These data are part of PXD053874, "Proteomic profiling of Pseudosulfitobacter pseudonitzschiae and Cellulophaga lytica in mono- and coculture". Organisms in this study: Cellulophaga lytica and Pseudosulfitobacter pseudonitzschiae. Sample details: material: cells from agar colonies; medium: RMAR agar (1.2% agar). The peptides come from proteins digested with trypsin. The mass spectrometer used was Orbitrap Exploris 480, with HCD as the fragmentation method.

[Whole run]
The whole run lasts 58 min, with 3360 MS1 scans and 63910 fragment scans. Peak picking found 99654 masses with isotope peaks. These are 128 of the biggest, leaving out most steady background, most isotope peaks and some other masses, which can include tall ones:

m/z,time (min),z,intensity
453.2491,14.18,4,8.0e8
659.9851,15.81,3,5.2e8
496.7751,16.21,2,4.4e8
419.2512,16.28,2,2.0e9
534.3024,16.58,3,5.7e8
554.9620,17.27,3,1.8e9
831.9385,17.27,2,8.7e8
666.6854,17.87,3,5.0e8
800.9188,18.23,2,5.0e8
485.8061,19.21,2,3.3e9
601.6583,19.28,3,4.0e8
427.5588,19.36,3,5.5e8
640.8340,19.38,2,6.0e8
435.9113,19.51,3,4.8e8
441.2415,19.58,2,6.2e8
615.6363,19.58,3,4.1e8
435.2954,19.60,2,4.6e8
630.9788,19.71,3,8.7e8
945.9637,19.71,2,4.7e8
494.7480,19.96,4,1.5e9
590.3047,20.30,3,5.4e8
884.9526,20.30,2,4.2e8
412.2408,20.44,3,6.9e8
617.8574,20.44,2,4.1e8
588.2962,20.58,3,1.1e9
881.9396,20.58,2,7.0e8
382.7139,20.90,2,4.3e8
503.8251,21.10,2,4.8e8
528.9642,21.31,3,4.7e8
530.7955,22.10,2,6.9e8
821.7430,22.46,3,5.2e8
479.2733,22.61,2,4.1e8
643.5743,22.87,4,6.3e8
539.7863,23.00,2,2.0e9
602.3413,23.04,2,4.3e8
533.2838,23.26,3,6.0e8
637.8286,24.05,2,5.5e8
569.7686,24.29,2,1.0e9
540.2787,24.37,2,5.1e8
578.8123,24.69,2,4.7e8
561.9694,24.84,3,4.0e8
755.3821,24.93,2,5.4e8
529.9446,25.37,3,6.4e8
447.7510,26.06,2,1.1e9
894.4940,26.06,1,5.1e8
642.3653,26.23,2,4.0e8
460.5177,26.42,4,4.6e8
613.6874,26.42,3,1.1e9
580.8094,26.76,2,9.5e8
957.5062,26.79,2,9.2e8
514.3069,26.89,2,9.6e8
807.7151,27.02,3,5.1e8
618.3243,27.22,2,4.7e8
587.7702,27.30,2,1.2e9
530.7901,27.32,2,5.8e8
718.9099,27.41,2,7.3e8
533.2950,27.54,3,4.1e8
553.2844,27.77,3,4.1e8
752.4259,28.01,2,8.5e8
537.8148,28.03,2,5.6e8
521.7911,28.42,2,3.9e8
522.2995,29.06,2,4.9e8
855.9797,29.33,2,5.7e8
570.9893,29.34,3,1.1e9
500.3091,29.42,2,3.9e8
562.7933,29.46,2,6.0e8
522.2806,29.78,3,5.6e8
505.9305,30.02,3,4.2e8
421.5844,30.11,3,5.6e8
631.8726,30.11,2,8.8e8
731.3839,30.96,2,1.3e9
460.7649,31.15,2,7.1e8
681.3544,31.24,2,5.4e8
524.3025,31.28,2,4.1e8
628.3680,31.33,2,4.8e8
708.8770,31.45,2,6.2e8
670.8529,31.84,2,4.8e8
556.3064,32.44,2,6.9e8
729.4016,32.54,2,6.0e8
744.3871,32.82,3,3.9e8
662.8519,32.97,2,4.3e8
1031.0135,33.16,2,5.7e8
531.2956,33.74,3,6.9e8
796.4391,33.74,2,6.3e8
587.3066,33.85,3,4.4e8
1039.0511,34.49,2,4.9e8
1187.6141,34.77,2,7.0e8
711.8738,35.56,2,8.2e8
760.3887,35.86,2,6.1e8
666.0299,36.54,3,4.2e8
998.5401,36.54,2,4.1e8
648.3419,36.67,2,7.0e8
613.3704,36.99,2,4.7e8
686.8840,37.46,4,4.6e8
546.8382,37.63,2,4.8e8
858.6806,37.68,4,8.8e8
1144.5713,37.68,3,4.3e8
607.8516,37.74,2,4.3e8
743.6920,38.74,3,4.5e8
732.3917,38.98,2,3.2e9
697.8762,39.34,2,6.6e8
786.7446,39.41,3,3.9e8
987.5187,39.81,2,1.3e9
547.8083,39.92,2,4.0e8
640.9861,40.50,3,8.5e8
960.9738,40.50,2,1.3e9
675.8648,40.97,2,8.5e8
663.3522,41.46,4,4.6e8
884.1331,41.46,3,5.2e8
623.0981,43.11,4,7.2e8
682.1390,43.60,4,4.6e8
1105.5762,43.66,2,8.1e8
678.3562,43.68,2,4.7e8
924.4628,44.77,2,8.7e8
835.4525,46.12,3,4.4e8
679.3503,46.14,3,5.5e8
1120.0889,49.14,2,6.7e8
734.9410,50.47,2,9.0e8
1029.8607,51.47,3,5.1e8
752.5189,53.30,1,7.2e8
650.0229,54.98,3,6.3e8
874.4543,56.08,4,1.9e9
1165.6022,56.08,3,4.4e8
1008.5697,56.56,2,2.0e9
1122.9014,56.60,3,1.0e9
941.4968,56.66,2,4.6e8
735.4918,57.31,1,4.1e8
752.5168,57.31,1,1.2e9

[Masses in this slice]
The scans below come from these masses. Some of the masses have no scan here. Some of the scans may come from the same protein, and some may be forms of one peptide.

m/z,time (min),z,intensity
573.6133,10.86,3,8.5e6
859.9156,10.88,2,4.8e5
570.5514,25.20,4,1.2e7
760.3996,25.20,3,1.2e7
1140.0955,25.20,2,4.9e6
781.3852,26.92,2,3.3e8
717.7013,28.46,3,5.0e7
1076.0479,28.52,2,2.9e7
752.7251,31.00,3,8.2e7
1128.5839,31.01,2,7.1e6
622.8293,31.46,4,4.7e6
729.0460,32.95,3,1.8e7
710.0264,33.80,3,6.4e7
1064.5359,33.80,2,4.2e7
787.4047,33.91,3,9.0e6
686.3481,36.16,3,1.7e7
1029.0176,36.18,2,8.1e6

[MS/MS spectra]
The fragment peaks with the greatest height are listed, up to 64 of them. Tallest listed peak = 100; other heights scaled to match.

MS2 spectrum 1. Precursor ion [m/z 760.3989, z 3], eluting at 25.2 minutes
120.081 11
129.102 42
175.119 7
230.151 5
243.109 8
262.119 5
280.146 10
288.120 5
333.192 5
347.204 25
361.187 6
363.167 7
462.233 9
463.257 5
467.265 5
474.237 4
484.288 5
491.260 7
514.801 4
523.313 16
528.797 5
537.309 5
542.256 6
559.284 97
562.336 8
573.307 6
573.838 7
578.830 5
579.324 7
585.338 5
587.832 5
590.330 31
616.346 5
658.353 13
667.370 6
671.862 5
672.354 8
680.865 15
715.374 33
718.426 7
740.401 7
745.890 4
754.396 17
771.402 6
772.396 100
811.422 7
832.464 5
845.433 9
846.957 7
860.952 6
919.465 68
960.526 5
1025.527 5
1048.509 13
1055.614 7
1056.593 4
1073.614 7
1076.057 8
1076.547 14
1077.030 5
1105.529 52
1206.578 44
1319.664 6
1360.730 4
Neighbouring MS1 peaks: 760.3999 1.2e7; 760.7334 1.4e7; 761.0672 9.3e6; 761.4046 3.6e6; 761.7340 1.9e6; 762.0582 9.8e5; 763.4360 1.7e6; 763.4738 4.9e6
Interpretation: KTNFVKNQLTGEFGGVPDTAR
Estimated confidence: 99%
Protein: Aconitate hydratase A (Celly_0466, F0R9H9)
Assigned peaks:
| m/z | ion |
|---|---|
| 175.119 | y1 |
| 347.204 | y3 |
| 462.233 | y4 |
| 559.284 | y5 |
| 280.146 | y5++ |
| 658.353 | y6 |
| 715.374 | y7 |
| 772.396 | y8 |
| 919.465 | y9 |
| 1048.509 | y10 |
| 1105.529 | y11 |
| 1206.578 | y12 |
| 1319.664 | y13 |
| 845.433 | y16++ |
| 1025.527 | y19++ |
| 230.151 | b2 |
| 491.260 | b4 |
| 590.330 | b5 |
| 718.426 | b6 |
| 832.464 | b7 |
| 960.526 | b8 |
| 1073.614 | b9 |
| 537.309 | b9++ |
| 587.832 | b10++ |
| 616.346 | b11++ |
| 1360.730 | b12 |
| 680.865 | b12++ |
| 754.396 | b13++ |
| 811.422 | b15++ |
| 860.952 | b16++ |
| 542.256 | y5-NH3 |
| 474.237 | b4-NH3 |
| 573.307 | b5-NH3 |
| 1056.593 | b9-NH3 |
| 528.797 | b9-NH3++ |
| 578.830 | b10-H2O++ |
| 579.324 | b10-NH3++ |
| 671.862 | b12-H2O++ |
| 672.354 | b12-NH3++ |
| 745.890 | b13-NH3++ |
| 562.336 | a5 |
| 243.109 | internal NQ |
| 262.119 | internal NF |
| 288.120 | internal TGE |
| 361.187 | internal NFV |
| 363.167 | internal TNF |
| 484.288 | internal KNQL |
| 120.081 | immonium F |

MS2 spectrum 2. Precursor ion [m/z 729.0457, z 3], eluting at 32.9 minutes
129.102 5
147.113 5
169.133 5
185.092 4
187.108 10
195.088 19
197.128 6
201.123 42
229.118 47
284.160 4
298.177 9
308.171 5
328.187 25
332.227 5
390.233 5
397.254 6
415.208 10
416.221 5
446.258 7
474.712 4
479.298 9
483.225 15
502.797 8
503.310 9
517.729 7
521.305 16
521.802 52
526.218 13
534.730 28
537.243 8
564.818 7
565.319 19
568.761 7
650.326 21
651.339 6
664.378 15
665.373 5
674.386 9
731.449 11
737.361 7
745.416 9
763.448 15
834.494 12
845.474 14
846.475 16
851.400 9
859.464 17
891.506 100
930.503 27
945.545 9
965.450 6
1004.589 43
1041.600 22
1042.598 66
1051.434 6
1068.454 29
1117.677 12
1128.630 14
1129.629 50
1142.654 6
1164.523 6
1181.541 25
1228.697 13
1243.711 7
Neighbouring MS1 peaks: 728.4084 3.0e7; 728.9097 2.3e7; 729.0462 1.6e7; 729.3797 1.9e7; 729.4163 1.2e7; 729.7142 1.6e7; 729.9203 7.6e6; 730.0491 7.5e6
Interpretation: GHLDNISNNCLIGAVNAFGKK
Estimated confidence: 90%
Protein: Aconitate hydratase A (Celly_0466, F0R9H9)
Assigned peaks:
| m/z | ion |
|---|---|
| 147.113 | y1 |
| 332.227 | y3 |
| 479.298 | y4 |
| 664.378 | y6 |
| 763.448 | y7 |
| 834.494 | y8 |
| 891.506 | y9 |
| 446.258 | y9++ |
| 1004.589 | y10 |
| 502.797 | y10++ |
| 1117.677 | y11 |
| 195.088 | b2 |
| 308.171 | b3 |
| 537.243 | b5 |
| 650.326 | b6 |
| 737.361 | b7 |
| 851.400 | b8 |
| 965.450 | b9 |
| 483.225 | b9++ |
| 1068.454 | b10 |
| 534.730 | b10++ |
| 1181.541 | b11 |
| 129.102 | y1-H2O |
| 474.712 | b9-NH3++ |
| 1051.434 | b10-NH3 |
| 526.218 | b10-NH3++ |
| 1164.523 | b11-NH3 |
| 201.123 | internal IS |
| 229.118 | internal LD |

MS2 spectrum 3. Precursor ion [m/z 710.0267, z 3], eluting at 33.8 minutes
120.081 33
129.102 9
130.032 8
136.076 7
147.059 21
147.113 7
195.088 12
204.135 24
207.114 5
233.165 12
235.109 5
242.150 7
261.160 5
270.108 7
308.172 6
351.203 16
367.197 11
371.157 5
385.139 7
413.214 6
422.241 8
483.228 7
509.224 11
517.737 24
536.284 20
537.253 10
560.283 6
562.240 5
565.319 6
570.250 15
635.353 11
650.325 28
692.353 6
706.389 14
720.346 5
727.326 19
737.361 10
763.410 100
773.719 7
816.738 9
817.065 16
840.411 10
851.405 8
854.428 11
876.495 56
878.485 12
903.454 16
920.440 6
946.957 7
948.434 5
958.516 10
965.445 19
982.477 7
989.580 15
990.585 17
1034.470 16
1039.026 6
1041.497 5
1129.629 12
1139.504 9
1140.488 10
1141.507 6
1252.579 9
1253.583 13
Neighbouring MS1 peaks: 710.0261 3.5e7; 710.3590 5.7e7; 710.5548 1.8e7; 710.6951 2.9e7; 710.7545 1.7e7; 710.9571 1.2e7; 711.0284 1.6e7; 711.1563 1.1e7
Relative to scan 2, the neutral mass is about 57.06 Da lighter. Recurring here: that scan's b2, b3, b6, b7, b8, b9, b9++ and y1. Moved by the same mass: that scan's y4 to 422.241, y7 to 706.389.
Interpretation: GHLDNISNNC[+71.0371]LIGAVNAFGK
Estimated confidence: 90%
Protein: Aconitate hydratase A (Celly_0466, F0R9H9)
Assigned peaks:
| m/z | ion |
|---|---|
| 147.113 | y1 |
| 204.135 | y2 |
| 351.203 | y3 |
| 422.241 | y4 |
| 536.284 | y5 |
| 635.353 | y6 |
| 706.389 | y7 |
| 763.410 | y8 |
| 876.495 | y9 |
| 989.580 | y10 |
| 195.088 | b2 |
| 308.172 | b3 |
| 650.325 | b6 |
| 737.361 | b7 |
| 851.405 | b8 |
| 965.445 | b9 |
| 483.228 | b9++ |
| 570.250 | b10++ |
| 1252.579 | b11 |
| 129.102 | y1-H2O |
| 982.477 | b19-H2O++ |
| 242.150 | internal IGA |
| 120.081 | immonium F |
| 990.585 | y10 isotope |
| 1253.583 | b11 isotope |

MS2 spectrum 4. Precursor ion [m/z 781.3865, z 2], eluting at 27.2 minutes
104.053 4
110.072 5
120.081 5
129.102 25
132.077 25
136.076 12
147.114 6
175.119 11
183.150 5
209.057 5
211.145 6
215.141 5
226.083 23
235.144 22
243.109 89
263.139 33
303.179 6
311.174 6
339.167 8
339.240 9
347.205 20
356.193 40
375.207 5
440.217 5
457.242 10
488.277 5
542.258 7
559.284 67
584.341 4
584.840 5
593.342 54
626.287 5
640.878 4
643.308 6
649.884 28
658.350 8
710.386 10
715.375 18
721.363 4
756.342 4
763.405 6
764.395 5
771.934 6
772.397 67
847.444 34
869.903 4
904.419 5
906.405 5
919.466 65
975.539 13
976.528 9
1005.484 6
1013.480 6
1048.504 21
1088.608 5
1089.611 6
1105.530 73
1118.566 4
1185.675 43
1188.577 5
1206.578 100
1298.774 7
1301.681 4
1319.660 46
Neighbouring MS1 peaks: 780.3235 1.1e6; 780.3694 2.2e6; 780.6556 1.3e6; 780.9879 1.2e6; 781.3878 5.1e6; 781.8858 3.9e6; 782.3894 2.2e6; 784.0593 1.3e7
Against scan 1, the neutral mass is about 717.42 Da lighter. Shared peaks include that scan's y6, y7, y8, y9, y10, y11, y12 and y13. Shifted by that mass: that scan's b8 to 243.109 (b2 here), b9 to 356.193 (b3 here), b12 to 643.308 (b6 here).
Interpretation: NQLTGEFGGVPDTAR
Estimated confidence: 99%
Protein: Aconitate hydratase A (Celly_0466, F0R9H9)
Assigned peaks:
| m/z | ion |
|---|---|
| 175.119 | y1 |
| 347.205 | y3 |
| 559.284 | y5 |
| 658.350 | y6 |
| 715.375 | y7 |
| 772.397 | y8 |
| 919.466 | y9 |
| 1048.504 | y10 |
| 1105.530 | y11 |
| 1206.578 | y12 |
| 1319.660 | y13 |
| 243.109 | b2 |
| 356.193 | b3 |
| 457.242 | b4 |
| 643.308 | b6 |
| 904.419 | b9 |
| 542.258 | y5-NH3 |
| 1188.577 | y12-H2O |
| 226.083 | b2-NH3 |
| 339.167 | b3-NH3 |
| 440.217 | b4-NH3 |
| 215.141 | internal LT |
| 311.174 | internal GGVP |
| 120.081 | immonium F |

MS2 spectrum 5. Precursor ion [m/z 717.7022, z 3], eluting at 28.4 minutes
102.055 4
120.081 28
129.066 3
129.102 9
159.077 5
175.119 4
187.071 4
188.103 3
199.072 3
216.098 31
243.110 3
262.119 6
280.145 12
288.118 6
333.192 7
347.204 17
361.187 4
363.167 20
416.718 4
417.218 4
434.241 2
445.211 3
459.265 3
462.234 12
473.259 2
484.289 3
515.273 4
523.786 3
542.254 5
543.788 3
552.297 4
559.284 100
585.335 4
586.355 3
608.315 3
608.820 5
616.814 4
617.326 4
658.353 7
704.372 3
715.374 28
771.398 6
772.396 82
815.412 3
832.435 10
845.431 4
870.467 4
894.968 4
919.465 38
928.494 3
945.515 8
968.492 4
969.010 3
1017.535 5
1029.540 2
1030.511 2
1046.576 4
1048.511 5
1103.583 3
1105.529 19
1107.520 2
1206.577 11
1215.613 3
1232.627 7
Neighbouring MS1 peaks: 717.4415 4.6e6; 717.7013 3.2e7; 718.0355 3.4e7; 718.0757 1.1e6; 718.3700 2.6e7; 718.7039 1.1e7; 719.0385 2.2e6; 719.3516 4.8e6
Compared with scan 1, this peptide measures about 128.09 Da lighter. The peaks in common include scan 1's y5++, y6, y7, y8, y9, y10, y11 and y12. Moved by the same mass: that scan's b4 to 363.167 (b3 here), b5 to 462.234 (b4 here), b7 to 704.372 (b6 here), b8 to 832.435 (b7 here), b9 to 945.515 (b8 here).
Interpretation: TNFVKNQLTGEFGGVPDTAR
Estimated confidence: 99%
Protein: Aconitate hydratase A (Celly_0466, F0R9H9)
Assigned peaks:
| m/z | ion |
|---|---|
| 175.119 | y1 |
| 347.204 | y3 |
| 559.284 | y5 |
| 280.145 | y5++ |
| 658.353 | y6 |
| 715.374 | y7 |
| 772.396 | y8 |
| 919.465 | y9 |
| 1048.511 | y10 |
| 1105.529 | y11 |
| 1206.577 | y12 |
| 894.968 | y17++ |
| 968.492 | y18++ |
| 216.098 | b2 |
| 363.167 | b3 |
| 462.234 | b4 |
| 704.372 | b6 |
| 832.435 | b7 |
| 416.718 | b7++ |
| 945.515 | b8 |
| 473.259 | b8++ |
| 523.786 | b9++ |
| 1103.583 | b10 |
| 552.297 | b10++ |
| 1232.627 | b11 |
| 616.814 | b11++ |
| 845.431 | b16++ |
| 542.254 | y5-NH3 |
| 199.072 | b2-NH3 |
| 445.211 | b4-NH3 |
| 815.412 | b7-NH3 |
| 928.494 | b8-NH3 |
| 1029.540 | b9-NH3 |
| 515.273 | b9-NH3++ |
| 543.788 | b10-NH3++ |
| 1215.613 | b11-NH3 |
| 188.103 | a2 |
| 434.241 | a4 |
| 159.077 | internal TG |
| 187.071 | internal GE |
| 243.110 | internal NQ |
| 262.119 | internal NF |
| 288.118 | internal TGE |
| 361.187 | internal NFV |
| 484.289 | internal KNQL |
| 102.055 | immonium E |
| 120.081 | immonium F |

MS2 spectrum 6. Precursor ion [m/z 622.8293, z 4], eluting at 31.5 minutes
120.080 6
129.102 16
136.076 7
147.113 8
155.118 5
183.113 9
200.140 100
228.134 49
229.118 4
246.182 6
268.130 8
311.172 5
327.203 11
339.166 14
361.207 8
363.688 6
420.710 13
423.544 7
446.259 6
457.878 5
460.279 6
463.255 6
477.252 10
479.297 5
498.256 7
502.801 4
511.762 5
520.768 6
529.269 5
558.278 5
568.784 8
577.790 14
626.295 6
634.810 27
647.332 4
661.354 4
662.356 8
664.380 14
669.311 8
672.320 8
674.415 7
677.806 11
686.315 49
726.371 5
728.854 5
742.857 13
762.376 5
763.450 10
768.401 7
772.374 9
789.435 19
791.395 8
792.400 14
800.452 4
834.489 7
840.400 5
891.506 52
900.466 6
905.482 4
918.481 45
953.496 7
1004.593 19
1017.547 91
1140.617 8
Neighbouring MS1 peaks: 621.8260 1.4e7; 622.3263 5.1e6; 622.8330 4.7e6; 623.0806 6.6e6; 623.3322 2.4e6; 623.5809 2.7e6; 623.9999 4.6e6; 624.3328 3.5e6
Against scan 2, the neutral mass is about 303.17 Da heavier. Recurring here: that scan's y4, y6, y7, y8, y9, y9++, y10 and y10++. Shifted by that mass, divided by the ion's charge: that scan's b2 to 498.256 (b4 here), b6 to 953.496 (b8 here), b9++ to 634.810 (b11++ here), b10++ to 686.315 (b12++ here).
Interpretation: FRGHLDNISNNCLIGAVNAFGKK
Estimated confidence: 90%
Protein: Aconitate hydratase A (Celly_0466, F0R9H9)
Assigned peaks:
| m/z | ion |
|---|---|
| 147.113 | y1 |
| 479.297 | y4 |
| 664.380 | y6 |
| 763.450 | y7 |
| 834.489 | y8 |
| 891.506 | y9 |
| 446.259 | y9++ |
| 1004.593 | y10 |
| 502.801 | y10++ |
| 768.401 | y15++ |
| 498.256 | b4 |
| 726.371 | b6 |
| 363.688 | b6++ |
| 420.710 | b7++ |
| 953.496 | b8 |
| 477.252 | b8++ |
| 520.768 | b9++ |
| 577.790 | b10++ |
| 634.810 | b11++ |
| 423.544 | b11+++ |
| 686.315 | b12++ |
| 457.878 | b12+++ |
| 742.857 | b13++ |
| 129.102 | y1-H2O |
| 511.762 | b9-H2O++ |
| 568.784 | b10-H2O++ |
| 626.295 | b11-NH3++ |
| 677.806 | b12-NH3++ |
| 228.134 | internal GAV |
| 120.080 | immonium F |

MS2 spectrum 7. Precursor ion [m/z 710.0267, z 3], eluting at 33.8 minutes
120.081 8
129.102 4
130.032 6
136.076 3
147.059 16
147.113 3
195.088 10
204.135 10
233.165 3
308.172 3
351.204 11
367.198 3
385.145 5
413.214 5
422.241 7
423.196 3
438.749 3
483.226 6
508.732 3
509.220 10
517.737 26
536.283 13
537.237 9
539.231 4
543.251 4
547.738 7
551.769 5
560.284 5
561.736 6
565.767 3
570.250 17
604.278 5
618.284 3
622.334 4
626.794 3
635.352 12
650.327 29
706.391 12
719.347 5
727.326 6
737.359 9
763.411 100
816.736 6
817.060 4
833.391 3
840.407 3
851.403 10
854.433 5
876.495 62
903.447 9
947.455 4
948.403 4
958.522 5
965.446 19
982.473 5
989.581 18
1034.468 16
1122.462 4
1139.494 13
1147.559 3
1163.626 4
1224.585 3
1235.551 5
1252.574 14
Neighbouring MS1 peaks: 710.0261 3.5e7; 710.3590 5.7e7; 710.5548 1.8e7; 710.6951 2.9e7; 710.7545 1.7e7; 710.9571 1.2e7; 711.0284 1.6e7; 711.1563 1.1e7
Same precursor as scan 3 and at about the same time. Shared peaks include scan 3's y3, y4, y5, y6, y7, y8, y9 and y10.
Interpretation: GHLDNISNNC[+71.0371]LIGAVNAFGK
Estimated confidence: 90%
Protein: Aconitate hydratase A (Celly_0466, F0R9H9)
Assigned peaks:
| m/z | ion |
|---|---|
| 147.113 | y1 |
| 204.135 | y2 |
| 351.204 | y3 |
| 422.241 | y4 |
| 536.283 | y5 |
| 635.352 | y6 |
| 706.391 | y7 |
| 763.411 | y8 |
| 876.495 | y9 |
| 438.749 | y9++ |
| 989.581 | y10 |
| 1163.626 | y11 |
| 195.088 | b2 |
| 308.172 | b3 |
| 423.196 | b4 |
| 537.237 | b5 |
| 650.327 | b6 |
| 737.359 | b7 |
| 851.403 | b8 |
| 965.446 | b9 |
| 483.226 | b9++ |
| 1139.494 | b10 |
| 570.250 | b10++ |
| 1252.574 | b11 |
| 626.794 | b11++ |
| 129.102 | y1-H2O |
| 719.347 | b7-H2O |
| 833.391 | b8-H2O |
| 1122.462 | b10-NH3 |
| 561.736 | b10-NH3++ |
| 1235.551 | b11-NH3 |
| 618.284 | b11-NH3++ |
| 982.473 | b19-H2O++ |
| 622.334 | a6 |
| 1224.585 | a11 |
| 120.081 | immonium F |

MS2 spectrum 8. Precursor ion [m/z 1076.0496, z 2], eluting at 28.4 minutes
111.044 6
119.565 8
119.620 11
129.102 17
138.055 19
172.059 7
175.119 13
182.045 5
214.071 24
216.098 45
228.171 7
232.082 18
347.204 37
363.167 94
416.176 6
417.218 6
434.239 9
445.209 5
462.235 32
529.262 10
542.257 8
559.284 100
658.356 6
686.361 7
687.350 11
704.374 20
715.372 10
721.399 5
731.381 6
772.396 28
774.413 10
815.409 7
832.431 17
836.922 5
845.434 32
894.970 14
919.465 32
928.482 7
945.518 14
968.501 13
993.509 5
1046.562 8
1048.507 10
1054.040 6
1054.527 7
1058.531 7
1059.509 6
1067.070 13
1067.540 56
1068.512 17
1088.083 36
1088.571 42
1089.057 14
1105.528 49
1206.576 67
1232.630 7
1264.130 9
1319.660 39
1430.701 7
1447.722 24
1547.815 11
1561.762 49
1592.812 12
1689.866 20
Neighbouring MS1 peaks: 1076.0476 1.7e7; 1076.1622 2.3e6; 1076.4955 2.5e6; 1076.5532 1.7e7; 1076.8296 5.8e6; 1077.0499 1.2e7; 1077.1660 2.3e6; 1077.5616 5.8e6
The same neutral mass as scan 5, in a different charge state and at about the same time. The peaks in common include that scan's y7, y8, y9, y10, y11, y12, y17++ and y18++.
Interpretation: TNFVKNQLTGEFGGVPDTAR
Estimated confidence: 99%
Protein: Aconitate hydratase A (Celly_0466, F0R9H9)
Assigned peaks:
| m/z | ion |
|---|---|
| 175.119 | y1 |
| 347.204 | y3 |
| 559.284 | y5 |
| 658.356 | y6 |
| 715.372 | y7 |
| 772.396 | y8 |
| 919.465 | y9 |
| 1048.507 | y10 |
| 1105.528 | y11 |
| 1206.576 | y12 |
| 1319.660 | y13 |
| 1447.722 | y14 |
| 1561.762 | y15 |
| 894.970 | y17++ |
| 968.501 | y18++ |
| 216.098 | b2 |
| 363.167 | b3 |
| 462.235 | b4 |
| 704.374 | b6 |
| 832.431 | b7 |
| 945.518 | b8 |
| 1046.562 | b9 |
| 1232.630 | b11 |
| 1592.812 | b15 |
| 1689.866 | b16 |
| 845.434 | b16++ |
| 542.257 | y5-NH3 |
| 1430.701 | y14-NH3 |
| 445.209 | b4-NH3 |
| 686.361 | b6-H2O |
| 687.350 | b6-NH3 |
| 815.409 | b7-NH3 |
| 928.482 | b8-NH3 |
| 836.922 | b16-NH3++ |
| 434.239 | a4 |
| 1067.540 | precursor-NH3++ |
| 228.171 | internal VK |

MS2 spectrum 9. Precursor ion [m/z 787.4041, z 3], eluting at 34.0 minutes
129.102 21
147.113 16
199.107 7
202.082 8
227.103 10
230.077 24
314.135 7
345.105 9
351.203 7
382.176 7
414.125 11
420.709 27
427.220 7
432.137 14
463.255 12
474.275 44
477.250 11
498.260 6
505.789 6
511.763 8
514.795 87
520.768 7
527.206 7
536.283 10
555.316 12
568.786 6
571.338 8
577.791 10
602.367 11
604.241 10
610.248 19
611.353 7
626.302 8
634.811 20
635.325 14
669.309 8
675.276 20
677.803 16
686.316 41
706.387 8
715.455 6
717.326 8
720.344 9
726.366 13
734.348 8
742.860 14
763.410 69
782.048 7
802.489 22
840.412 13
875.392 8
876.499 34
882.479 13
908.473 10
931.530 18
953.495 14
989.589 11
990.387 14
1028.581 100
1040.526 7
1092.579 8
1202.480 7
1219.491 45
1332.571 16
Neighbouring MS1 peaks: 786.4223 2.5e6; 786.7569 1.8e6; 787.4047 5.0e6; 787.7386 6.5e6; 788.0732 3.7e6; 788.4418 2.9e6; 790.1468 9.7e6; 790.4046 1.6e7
Against scan 6, this peptide measures about 128.10 Da lighter. Shared peaks include that scan's b8, b8++, b9++, b10++, b11++, b12++, b13++ and y1. Moved by the same mass: that scan's y4 to 351.203 (y3 here), y6 to 536.283 (y5 here), y8 to 706.387 (y7 here), y9 to 763.410 (y8 here), y10 to 876.499 (y9 here).
Interpretation: FRGHLDNISNNCLIGAVNAFGK
Estimated confidence: 90%
Protein: Aconitate hydratase A (Celly_0466, F0R9H9)
Assigned peaks:
| m/z | ion |
|---|---|
| 147.113 | y1 |
| 351.203 | y3 |
| 536.283 | y5 |
| 706.387 | y7 |
| 763.410 | y8 |
| 876.499 | y9 |
| 989.589 | y10 |
| 1092.579 | y11 |
| 498.260 | b4 |
| 726.366 | b6 |
| 840.412 | b7 |
| 420.709 | b7++ |
| 953.495 | b8 |
| 477.250 | b8++ |
| 1040.526 | b9 |
| 520.768 | b9++ |
| 577.791 | b10++ |
| 634.811 | b11++ |
| 686.316 | b12++ |
| 742.860 | b13++ |
| 129.102 | y1-H2O |
| 511.763 | b9-H2O++ |
| 568.786 | b10-H2O++ |
| 626.302 | b11-NH3++ |
| 677.803 | b12-NH3++ |
| 734.348 | b13-NH3++ |

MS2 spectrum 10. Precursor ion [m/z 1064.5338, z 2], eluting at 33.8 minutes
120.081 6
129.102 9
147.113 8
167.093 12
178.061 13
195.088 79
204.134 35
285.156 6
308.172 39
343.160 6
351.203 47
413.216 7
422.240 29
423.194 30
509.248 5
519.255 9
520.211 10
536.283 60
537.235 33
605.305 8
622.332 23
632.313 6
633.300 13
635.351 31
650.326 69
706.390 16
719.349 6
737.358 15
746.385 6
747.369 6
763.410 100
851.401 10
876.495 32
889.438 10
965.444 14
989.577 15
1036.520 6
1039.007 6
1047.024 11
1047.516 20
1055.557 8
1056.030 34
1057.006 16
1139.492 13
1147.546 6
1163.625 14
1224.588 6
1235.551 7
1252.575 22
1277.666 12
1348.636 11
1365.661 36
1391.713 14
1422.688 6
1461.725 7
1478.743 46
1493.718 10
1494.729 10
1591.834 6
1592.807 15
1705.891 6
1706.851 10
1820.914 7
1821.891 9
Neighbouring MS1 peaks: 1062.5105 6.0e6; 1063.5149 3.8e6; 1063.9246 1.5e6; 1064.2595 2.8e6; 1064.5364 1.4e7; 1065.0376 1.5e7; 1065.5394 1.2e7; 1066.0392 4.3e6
Same neutral mass as scan 3, at another charge and at about the same time. The peaks in common include scan 3's y3, y4, y5, y6, y7, y8, y9 and y10.
Interpretation: GHLDNISNNC[+71.0371]LIGAVNAFGK
Estimated confidence: 90%
Protein: Aconitate hydratase A (Celly_0466, F0R9H9)
Assigned peaks:
| m/z | ion |
|---|---|
| 147.113 | y1 |
| 204.134 | y2 |
| 351.203 | y3 |
| 422.240 | y4 |
| 536.283 | y5 |
| 635.351 | y6 |
| 706.390 | y7 |
| 763.410 | y8 |
| 876.495 | y9 |
| 989.577 | y10 |
| 1163.625 | y11 |
| 1277.666 | y12 |
| 1391.713 | y13 |
| 1478.743 | y14 |
| 1591.834 | y15 |
| 195.088 | b2 |
| 308.172 | b3 |
| 423.194 | b4 |
| 650.326 | b6 |
| 737.358 | b7 |
| 851.401 | b8 |
| 965.444 | b9 |
| 1139.492 | b10 |
| 1252.575 | b11 |
| 1365.661 | b12 |
| 1422.688 | b13 |
| 1493.718 | b14 |
| 747.369 | b14++ |
| 889.438 | b17++ |
| 129.102 | y1-H2O |
| 519.255 | y5-NH3 |
| 746.385 | y8-NH3 |
| 1461.725 | y14-NH3 |
| 520.211 | b5-NH3 |
| 632.313 | b6-H2O |
| 633.300 | b6-NH3 |
| 719.349 | b7-H2O |
| 1235.551 | b11-NH3 |
| 1348.636 | b12-NH3 |
| 167.093 | a2 |
| 622.332 | a6 |
| 1224.588 | a11 |
| 1056.030 | precursor-NH3++ |
| 285.156 | internal AVN |
| 343.160 | internal LDN |
| 120.081 | immonium F |
| 1494.729 | b14 isotope |

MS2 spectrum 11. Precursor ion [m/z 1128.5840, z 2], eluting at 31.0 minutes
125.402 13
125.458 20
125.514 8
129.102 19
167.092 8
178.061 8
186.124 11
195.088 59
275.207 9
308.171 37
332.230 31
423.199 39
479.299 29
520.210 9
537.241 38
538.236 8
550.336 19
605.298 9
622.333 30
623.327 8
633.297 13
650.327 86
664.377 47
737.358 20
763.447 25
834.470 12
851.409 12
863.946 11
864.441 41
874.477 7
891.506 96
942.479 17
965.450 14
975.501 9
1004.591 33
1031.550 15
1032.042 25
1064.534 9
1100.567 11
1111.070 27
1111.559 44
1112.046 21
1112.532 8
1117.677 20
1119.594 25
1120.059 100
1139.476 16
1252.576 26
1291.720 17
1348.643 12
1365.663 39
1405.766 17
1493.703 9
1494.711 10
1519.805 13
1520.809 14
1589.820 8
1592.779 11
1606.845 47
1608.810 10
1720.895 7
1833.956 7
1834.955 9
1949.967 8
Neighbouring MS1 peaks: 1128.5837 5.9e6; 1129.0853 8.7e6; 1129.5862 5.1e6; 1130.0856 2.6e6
Relative to scan 2, the neutral mass is about 71.04 Da heavier. The peaks in common include that scan's b9, y3, y4, y6, y7, y9, y10 and y11. Moved by the same mass: scan 2's b10 to 1139.476, b11 to 1252.576.
Interpretation: GHLDNISNNC[+71.0371]LIGAVNAFGKK
Estimated confidence: 90%
Protein: Aconitate hydratase A (Celly_0466, F0R9H9)
Assigned peaks:
| m/z | ion |
|---|---|
| 275.207 | y2 |
| 332.230 | y3 |
| 479.299 | y4 |
| 550.336 | y5 |
| 664.377 | y6 |
| 763.447 | y7 |
| 891.506 | y9 |
| 1004.591 | y10 |
| 1117.677 | y11 |
| 1291.720 | y12 |
| 1405.766 | y13 |
| 1519.805 | y14 |
| 1606.845 | y15 |
| 1833.956 | y17 |
| 1031.550 | y19++ |
| 195.088 | b2 |
| 308.171 | b3 |
| 423.199 | b4 |
| 537.241 | b5 |
| 650.327 | b6 |
| 737.358 | b7 |
| 851.409 | b8 |
| 965.450 | b9 |
| 1139.476 | b10 |
| 1252.576 | b11 |
| 1365.663 | b12 |
| 1493.703 | b14 |
| 1592.779 | b15 |
| 129.102 | y1-H2O |
| 874.477 | y9-NH3 |
| 1589.820 | y15-NH3 |
| 520.210 | b5-NH3 |
| 633.297 | b6-NH3 |
| 1348.643 | b12-NH3 |
| 167.092 | a2 |
| 622.333 | a6 |
| 1120.059 | precursor-NH3++ |
| 186.124 | internal GK |
| 1494.711 | b14 isotope |
| 1520.809 | y14 isotope |
| 1834.955 | y17 isotope |

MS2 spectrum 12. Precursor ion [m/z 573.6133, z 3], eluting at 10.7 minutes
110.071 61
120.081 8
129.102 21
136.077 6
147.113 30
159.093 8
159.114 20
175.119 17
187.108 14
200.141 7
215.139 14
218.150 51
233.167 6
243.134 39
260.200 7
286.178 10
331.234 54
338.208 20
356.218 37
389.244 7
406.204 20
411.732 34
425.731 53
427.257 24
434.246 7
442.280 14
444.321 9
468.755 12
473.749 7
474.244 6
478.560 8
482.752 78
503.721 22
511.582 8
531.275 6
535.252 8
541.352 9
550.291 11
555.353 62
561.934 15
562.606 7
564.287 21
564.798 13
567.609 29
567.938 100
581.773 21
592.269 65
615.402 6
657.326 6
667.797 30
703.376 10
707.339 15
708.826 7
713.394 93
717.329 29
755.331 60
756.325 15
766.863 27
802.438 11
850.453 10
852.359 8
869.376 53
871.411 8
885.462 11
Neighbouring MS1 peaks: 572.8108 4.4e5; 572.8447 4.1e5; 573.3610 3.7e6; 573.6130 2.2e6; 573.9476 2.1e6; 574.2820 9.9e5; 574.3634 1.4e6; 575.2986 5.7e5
Interpretation: RSVVVGDHNYGEGSSR
Estimated confidence: 99%
Protein: Aconitate hydratase A (Celly_0466, F0R9H9)
Assigned peaks:
| m/z | ion |
|---|---|
| 175.119 | y1 |
| 406.204 | y4 |
| 535.252 | y5 |
| 592.269 | y6 |
| 755.331 | y7 |
| 869.376 | y8 |
| 503.721 | y9++ |
| 442.280 | b4 |
| 541.352 | b5 |
| 713.394 | b7 |
| 850.453 | b8 |
| 425.731 | b8++ |
| 482.752 | b9++ |
| 564.287 | b10++ |
| 657.326 | b12++ |
| 852.359 | y8-NH3 |
| 473.749 | b9-H2O++ |
| 474.244 | b9-NH3++ |
| 567.609 | precursor-H2O+++ |
| 567.938 | precursor-NH3+++ |
| 159.114 | internal SV-CO |
| 187.108 | internal SV |
| 286.178 | internal SVV |
| 110.071 | immonium H |
| 136.077 | immonium Y |

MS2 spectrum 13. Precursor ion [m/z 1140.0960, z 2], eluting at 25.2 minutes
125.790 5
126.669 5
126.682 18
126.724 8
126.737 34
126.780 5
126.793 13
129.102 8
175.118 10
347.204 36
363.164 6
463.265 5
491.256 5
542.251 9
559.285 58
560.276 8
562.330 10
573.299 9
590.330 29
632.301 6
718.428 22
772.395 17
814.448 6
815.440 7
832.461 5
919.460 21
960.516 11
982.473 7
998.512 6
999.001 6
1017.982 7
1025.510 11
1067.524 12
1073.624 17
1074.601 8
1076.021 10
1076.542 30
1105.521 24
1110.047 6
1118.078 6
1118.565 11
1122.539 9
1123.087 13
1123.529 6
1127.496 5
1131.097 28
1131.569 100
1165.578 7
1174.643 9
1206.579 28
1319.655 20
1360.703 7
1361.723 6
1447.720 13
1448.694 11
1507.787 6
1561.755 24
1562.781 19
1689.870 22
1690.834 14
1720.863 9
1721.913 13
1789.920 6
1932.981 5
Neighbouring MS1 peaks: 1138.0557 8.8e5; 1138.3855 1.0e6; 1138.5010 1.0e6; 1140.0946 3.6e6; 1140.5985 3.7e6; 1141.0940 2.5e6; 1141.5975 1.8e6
Same neutral mass as scan 1, in a different charge state and at about the same time. The peaks in common include that scan's y3, y5, y8, y9, y11, y12, y13 and y19++.
Interpretation: KTNFVKNQLTGEFGGVPDTAR
Estimated confidence: 99%
Protein: Aconitate hydratase A (Celly_0466, F0R9H9)
Assigned peaks:
| m/z | ion |
|---|---|
| 175.118 | y1 |
| 347.204 | y3 |
| 559.285 | y5 |
| 772.395 | y8 |
| 919.460 | y9 |
| 1105.521 | y11 |
| 1206.579 | y12 |
| 1319.655 | y13 |
| 1447.720 | y14 |
| 1561.755 | y15 |
| 1689.870 | y16 |
| 1025.510 | y19++ |
| 491.256 | b4 |
| 590.330 | b5 |
| 718.428 | b6 |
| 832.461 | b7 |
| 960.516 | b8 |
| 1073.624 | b9 |
| 1174.643 | b10 |
| 1360.703 | b12 |
| 1507.787 | b13 |
| 1932.981 | b18 |
| 542.251 | y5-NH3 |
| 1067.524 | y20-NH3++ |
| 573.299 | b5-NH3 |
| 814.448 | b7-H2O |
| 815.440 | b7-NH3 |
| 463.265 | a4 |
| 562.330 | a5 |
| 1131.097 | precursor-H2O++ |
| 1131.569 | precursor-NH3++ |
| 363.164 | internal TNF |

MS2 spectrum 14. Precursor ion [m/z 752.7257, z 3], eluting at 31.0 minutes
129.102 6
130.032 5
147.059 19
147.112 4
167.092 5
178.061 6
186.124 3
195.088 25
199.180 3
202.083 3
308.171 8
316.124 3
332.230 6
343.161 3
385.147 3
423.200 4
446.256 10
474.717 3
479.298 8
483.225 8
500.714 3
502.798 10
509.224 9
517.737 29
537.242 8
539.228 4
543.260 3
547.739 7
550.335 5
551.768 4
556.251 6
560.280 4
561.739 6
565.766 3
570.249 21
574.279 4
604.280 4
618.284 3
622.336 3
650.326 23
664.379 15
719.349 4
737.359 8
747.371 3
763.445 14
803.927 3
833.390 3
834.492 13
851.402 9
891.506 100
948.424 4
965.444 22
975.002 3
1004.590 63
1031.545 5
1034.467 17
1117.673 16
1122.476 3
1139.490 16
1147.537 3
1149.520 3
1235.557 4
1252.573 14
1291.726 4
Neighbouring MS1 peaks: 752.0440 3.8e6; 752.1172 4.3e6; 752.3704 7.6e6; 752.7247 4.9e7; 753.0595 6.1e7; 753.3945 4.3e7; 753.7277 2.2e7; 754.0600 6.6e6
Same neutral mass as scan 11, in a different charge state and at about the same time. The peaks in common include that scan's y5, y6, y7, y9, y10, y11, y12 and y19++.
Interpretation: GHLDNISNNC[+71.0371]LIGAVNAFGKK
Estimated confidence: 90%
Protein: Aconitate hydratase A (Celly_0466, F0R9H9)
Assigned peaks:
| m/z | ion |
|---|---|
| 147.112 | y1 |
| 332.230 | y3 |
| 479.298 | y4 |
| 550.335 | y5 |
| 664.379 | y6 |
| 763.445 | y7 |
| 891.506 | y9 |
| 446.256 | y9++ |
| 1004.590 | y10 |
| 502.798 | y10++ |
| 1117.673 | y11 |
| 1291.726 | y12 |
| 803.927 | y15++ |
| 975.002 | y18++ |
| 1031.545 | y19++ |
| 195.088 | b2 |
| 308.171 | b3 |
| 423.200 | b4 |
| 537.242 | b5 |
| 650.326 | b6 |
| 737.359 | b7 |
| 851.402 | b8 |
| 965.444 | b9 |
| 483.225 | b9++ |
| 1139.490 | b10 |
| 570.249 | b10++ |
| 1252.573 | b11 |
| 129.102 | y1-H2O |
| 719.349 | b7-H2O |
| 833.390 | b8-H2O |
| 948.424 | b9-NH3 |
| 474.717 | b9-NH3++ |
| 561.739 | b10-NH3++ |
| 1235.557 | b11-NH3 |
| 618.284 | b11-NH3++ |
| 167.092 | a2 |
| 622.336 | a6 |
| 186.124 | internal GK |
| 202.083 | internal SN |
| 316.124 | internal SNN |
| 343.161 | internal LDN |

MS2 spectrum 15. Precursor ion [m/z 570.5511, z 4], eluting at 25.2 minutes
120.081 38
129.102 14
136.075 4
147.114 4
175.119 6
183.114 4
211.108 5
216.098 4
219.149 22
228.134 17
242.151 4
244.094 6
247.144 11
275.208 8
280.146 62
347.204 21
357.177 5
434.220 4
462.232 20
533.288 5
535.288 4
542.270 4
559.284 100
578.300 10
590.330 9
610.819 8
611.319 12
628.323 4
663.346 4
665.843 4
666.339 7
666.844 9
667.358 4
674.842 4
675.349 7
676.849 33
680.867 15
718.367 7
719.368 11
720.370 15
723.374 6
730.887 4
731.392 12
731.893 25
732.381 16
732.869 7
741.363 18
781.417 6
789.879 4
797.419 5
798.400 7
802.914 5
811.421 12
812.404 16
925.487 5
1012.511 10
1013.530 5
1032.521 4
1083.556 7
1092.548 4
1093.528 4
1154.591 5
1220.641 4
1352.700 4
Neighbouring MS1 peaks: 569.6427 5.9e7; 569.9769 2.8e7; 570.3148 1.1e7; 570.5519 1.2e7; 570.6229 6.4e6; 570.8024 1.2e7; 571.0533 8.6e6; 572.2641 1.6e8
Same neutral mass as scan 1, in a different charge state and at about the same time. Shared peaks include that scan's b5, b12++, b15++, y1, y3, y4, y5 and y5++.
Interpretation: KTNFVKNQLTGEFGGVPDTAR
Estimated confidence: 90%
Protein: Aconitate hydratase A (Celly_0466, F0R9H9)
Assigned peaks:
| m/z | ion |
|---|---|
| 175.119 | y1 |
| 347.204 | y3 |
| 462.232 | y4 |
| 559.284 | y5 |
| 280.146 | y5++ |
| 590.330 | b5 |
| 680.867 | b12++ |
| 811.421 | b15++ |
| 802.914 | b15-NH3++ |
| 120.081 | immonium F |

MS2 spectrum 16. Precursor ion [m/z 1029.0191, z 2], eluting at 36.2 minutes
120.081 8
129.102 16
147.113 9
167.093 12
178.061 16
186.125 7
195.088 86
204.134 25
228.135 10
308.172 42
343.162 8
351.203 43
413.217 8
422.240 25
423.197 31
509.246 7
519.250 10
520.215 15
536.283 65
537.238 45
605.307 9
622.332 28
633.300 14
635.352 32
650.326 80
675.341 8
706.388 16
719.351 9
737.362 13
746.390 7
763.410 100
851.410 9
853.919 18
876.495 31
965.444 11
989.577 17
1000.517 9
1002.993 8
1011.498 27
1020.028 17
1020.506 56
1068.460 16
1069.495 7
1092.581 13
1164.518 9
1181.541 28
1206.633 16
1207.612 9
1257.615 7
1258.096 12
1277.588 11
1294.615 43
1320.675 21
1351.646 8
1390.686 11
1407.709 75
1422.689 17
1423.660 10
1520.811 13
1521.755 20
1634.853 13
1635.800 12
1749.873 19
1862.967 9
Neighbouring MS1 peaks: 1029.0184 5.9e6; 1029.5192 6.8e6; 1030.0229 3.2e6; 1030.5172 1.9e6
Relative to scan 10, the neutral mass is about 71.03 Da lighter. Recurring here: that scan's y3, y4, y5, y6, y7, y8, y9 and y10. Moved by the same mass: that scan's b10 to 1068.460, b11 to 1181.541, b12 to 1294.615, b13 to 1351.646, b14 to 1422.689.
Interpretation: GHLDNISNNCLIGAVNAFGK
Estimated confidence: 90%
Protein: Aconitate hydratase A (Celly_0466, F0R9H9)
Assigned peaks:
| m/z | ion |
|---|---|
| 147.113 | y1 |
| 204.134 | y2 |
| 351.203 | y3 |
| 422.240 | y4 |
| 536.283 | y5 |
| 635.352 | y6 |
| 706.388 | y7 |
| 763.410 | y8 |
| 876.495 | y9 |
| 989.577 | y10 |
| 1092.581 | y11 |
| 1206.633 | y12 |
| 1320.675 | y13 |
| 1407.709 | y14 |
| 1520.811 | y15 |
| 1634.853 | y16 |
| 1749.873 | y17 |
| 1862.967 | y18 |
| 1000.517 | y19++ |
| 195.088 | b2 |
| 308.172 | b3 |
| 423.197 | b4 |
| 537.238 | b5 |
| 650.326 | b6 |
| 737.362 | b7 |
| 851.410 | b8 |
| 965.444 | b9 |
| 1068.460 | b10 |
| 1181.541 | b11 |
| 1294.615 | b12 |
| 1351.646 | b13 |
| 1422.689 | b14 |
| 1521.755 | b15 |
| 1635.800 | b16 |
| 853.919 | b17++ |
| 129.102 | y1-H2O |
| 186.125 | y2-H2O |
| 519.250 | y5-NH3 |
| 746.390 | y8-NH3 |
| 1390.686 | y14-NH3 |
| 520.215 | b5-NH3 |
| 633.300 | b6-NH3 |
| 719.351 | b7-H2O |
| 1164.518 | b11-NH3 |
| 1277.588 | b12-NH3 |
| 167.093 | a2 |
| 509.246 | a5 |
| 622.332 | a6 |
| 1020.028 | precursor-H2O++ |
| 1020.506 | precursor-NH3++ |
| 228.135 | internal NI |
| 343.162 | internal LDN |
| 120.081 | immonium F |

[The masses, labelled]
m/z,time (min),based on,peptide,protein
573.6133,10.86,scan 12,RSVVVGDHNYGEGSSR,Aconitate hydratase A (F0R9H9)
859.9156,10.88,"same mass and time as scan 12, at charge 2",RSVVVGDHNYGEGSSR,Aconitate hydratase A (F0R9H9)
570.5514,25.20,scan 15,KTNFVKNQLTGEFGGVPDTAR,Aconitate hydratase A (F0R9H9)
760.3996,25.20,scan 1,KTNFVKNQLTGEFGGVPDTAR,Aconitate hydratase A (F0R9H9)
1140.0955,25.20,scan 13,KTNFVKNQLTGEFGGVPDTAR,Aconitate hydratase A (F0R9H9)
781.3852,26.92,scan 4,NQLTGEFGGVPDTAR,Aconitate hydratase A (F0R9H9)
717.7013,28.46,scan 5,TNFVKNQLTGEFGGVPDTAR,Aconitate hydratase A (F0R9H9)
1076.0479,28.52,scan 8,TNFVKNQLTGEFGGVPDTAR,Aconitate hydratase A (F0R9H9)
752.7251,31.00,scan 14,GHLDNISNNC[+71.0371]LIGAVNAFGKK,Aconitate hydratase A (F0R9H9)
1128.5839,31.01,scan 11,GHLDNISNNC[+71.0371]LIGAVNAFGKK,Aconitate hydratase A (F0R9H9)
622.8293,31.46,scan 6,FRGHLDNISNNCLIGAVNAFGKK,Aconitate hydratase A (F0R9H9)
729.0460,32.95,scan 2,GHLDNISNNCLIGAVNAFGKK,Aconitate hydratase A (F0R9H9)
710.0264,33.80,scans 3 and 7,GHLDNISNNC[+71.0371]LIGAVNAFGK,Aconitate hydratase A (F0R9H9)
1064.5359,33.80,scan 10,GHLDNISNNC[+71.0371]LIGAVNAFGK,Aconitate hydratase A (F0R9H9)
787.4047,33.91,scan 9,FRGHLDNISNNCLIGAVNAFGK,Aconitate hydratase A (F0R9H9)
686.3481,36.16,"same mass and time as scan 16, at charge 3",GHLDNISNNCLIGAVNAFGK,Aconitate hydratase A (F0R9H9)
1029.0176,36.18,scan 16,GHLDNISNNCLIGAVNAFGK,Aconitate hydratase A (F0R9H9)

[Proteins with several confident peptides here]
- Scans 1, 2, 3, 4, 5, 6, 7, 8, 9, 10, 11, 12, 13, 14, 15 and 16: 8 peptides of Aconitate hydratase A (Celly_0466, F0R9H9). These scans cover residues 580-622 and 630-645 of its 755 residues.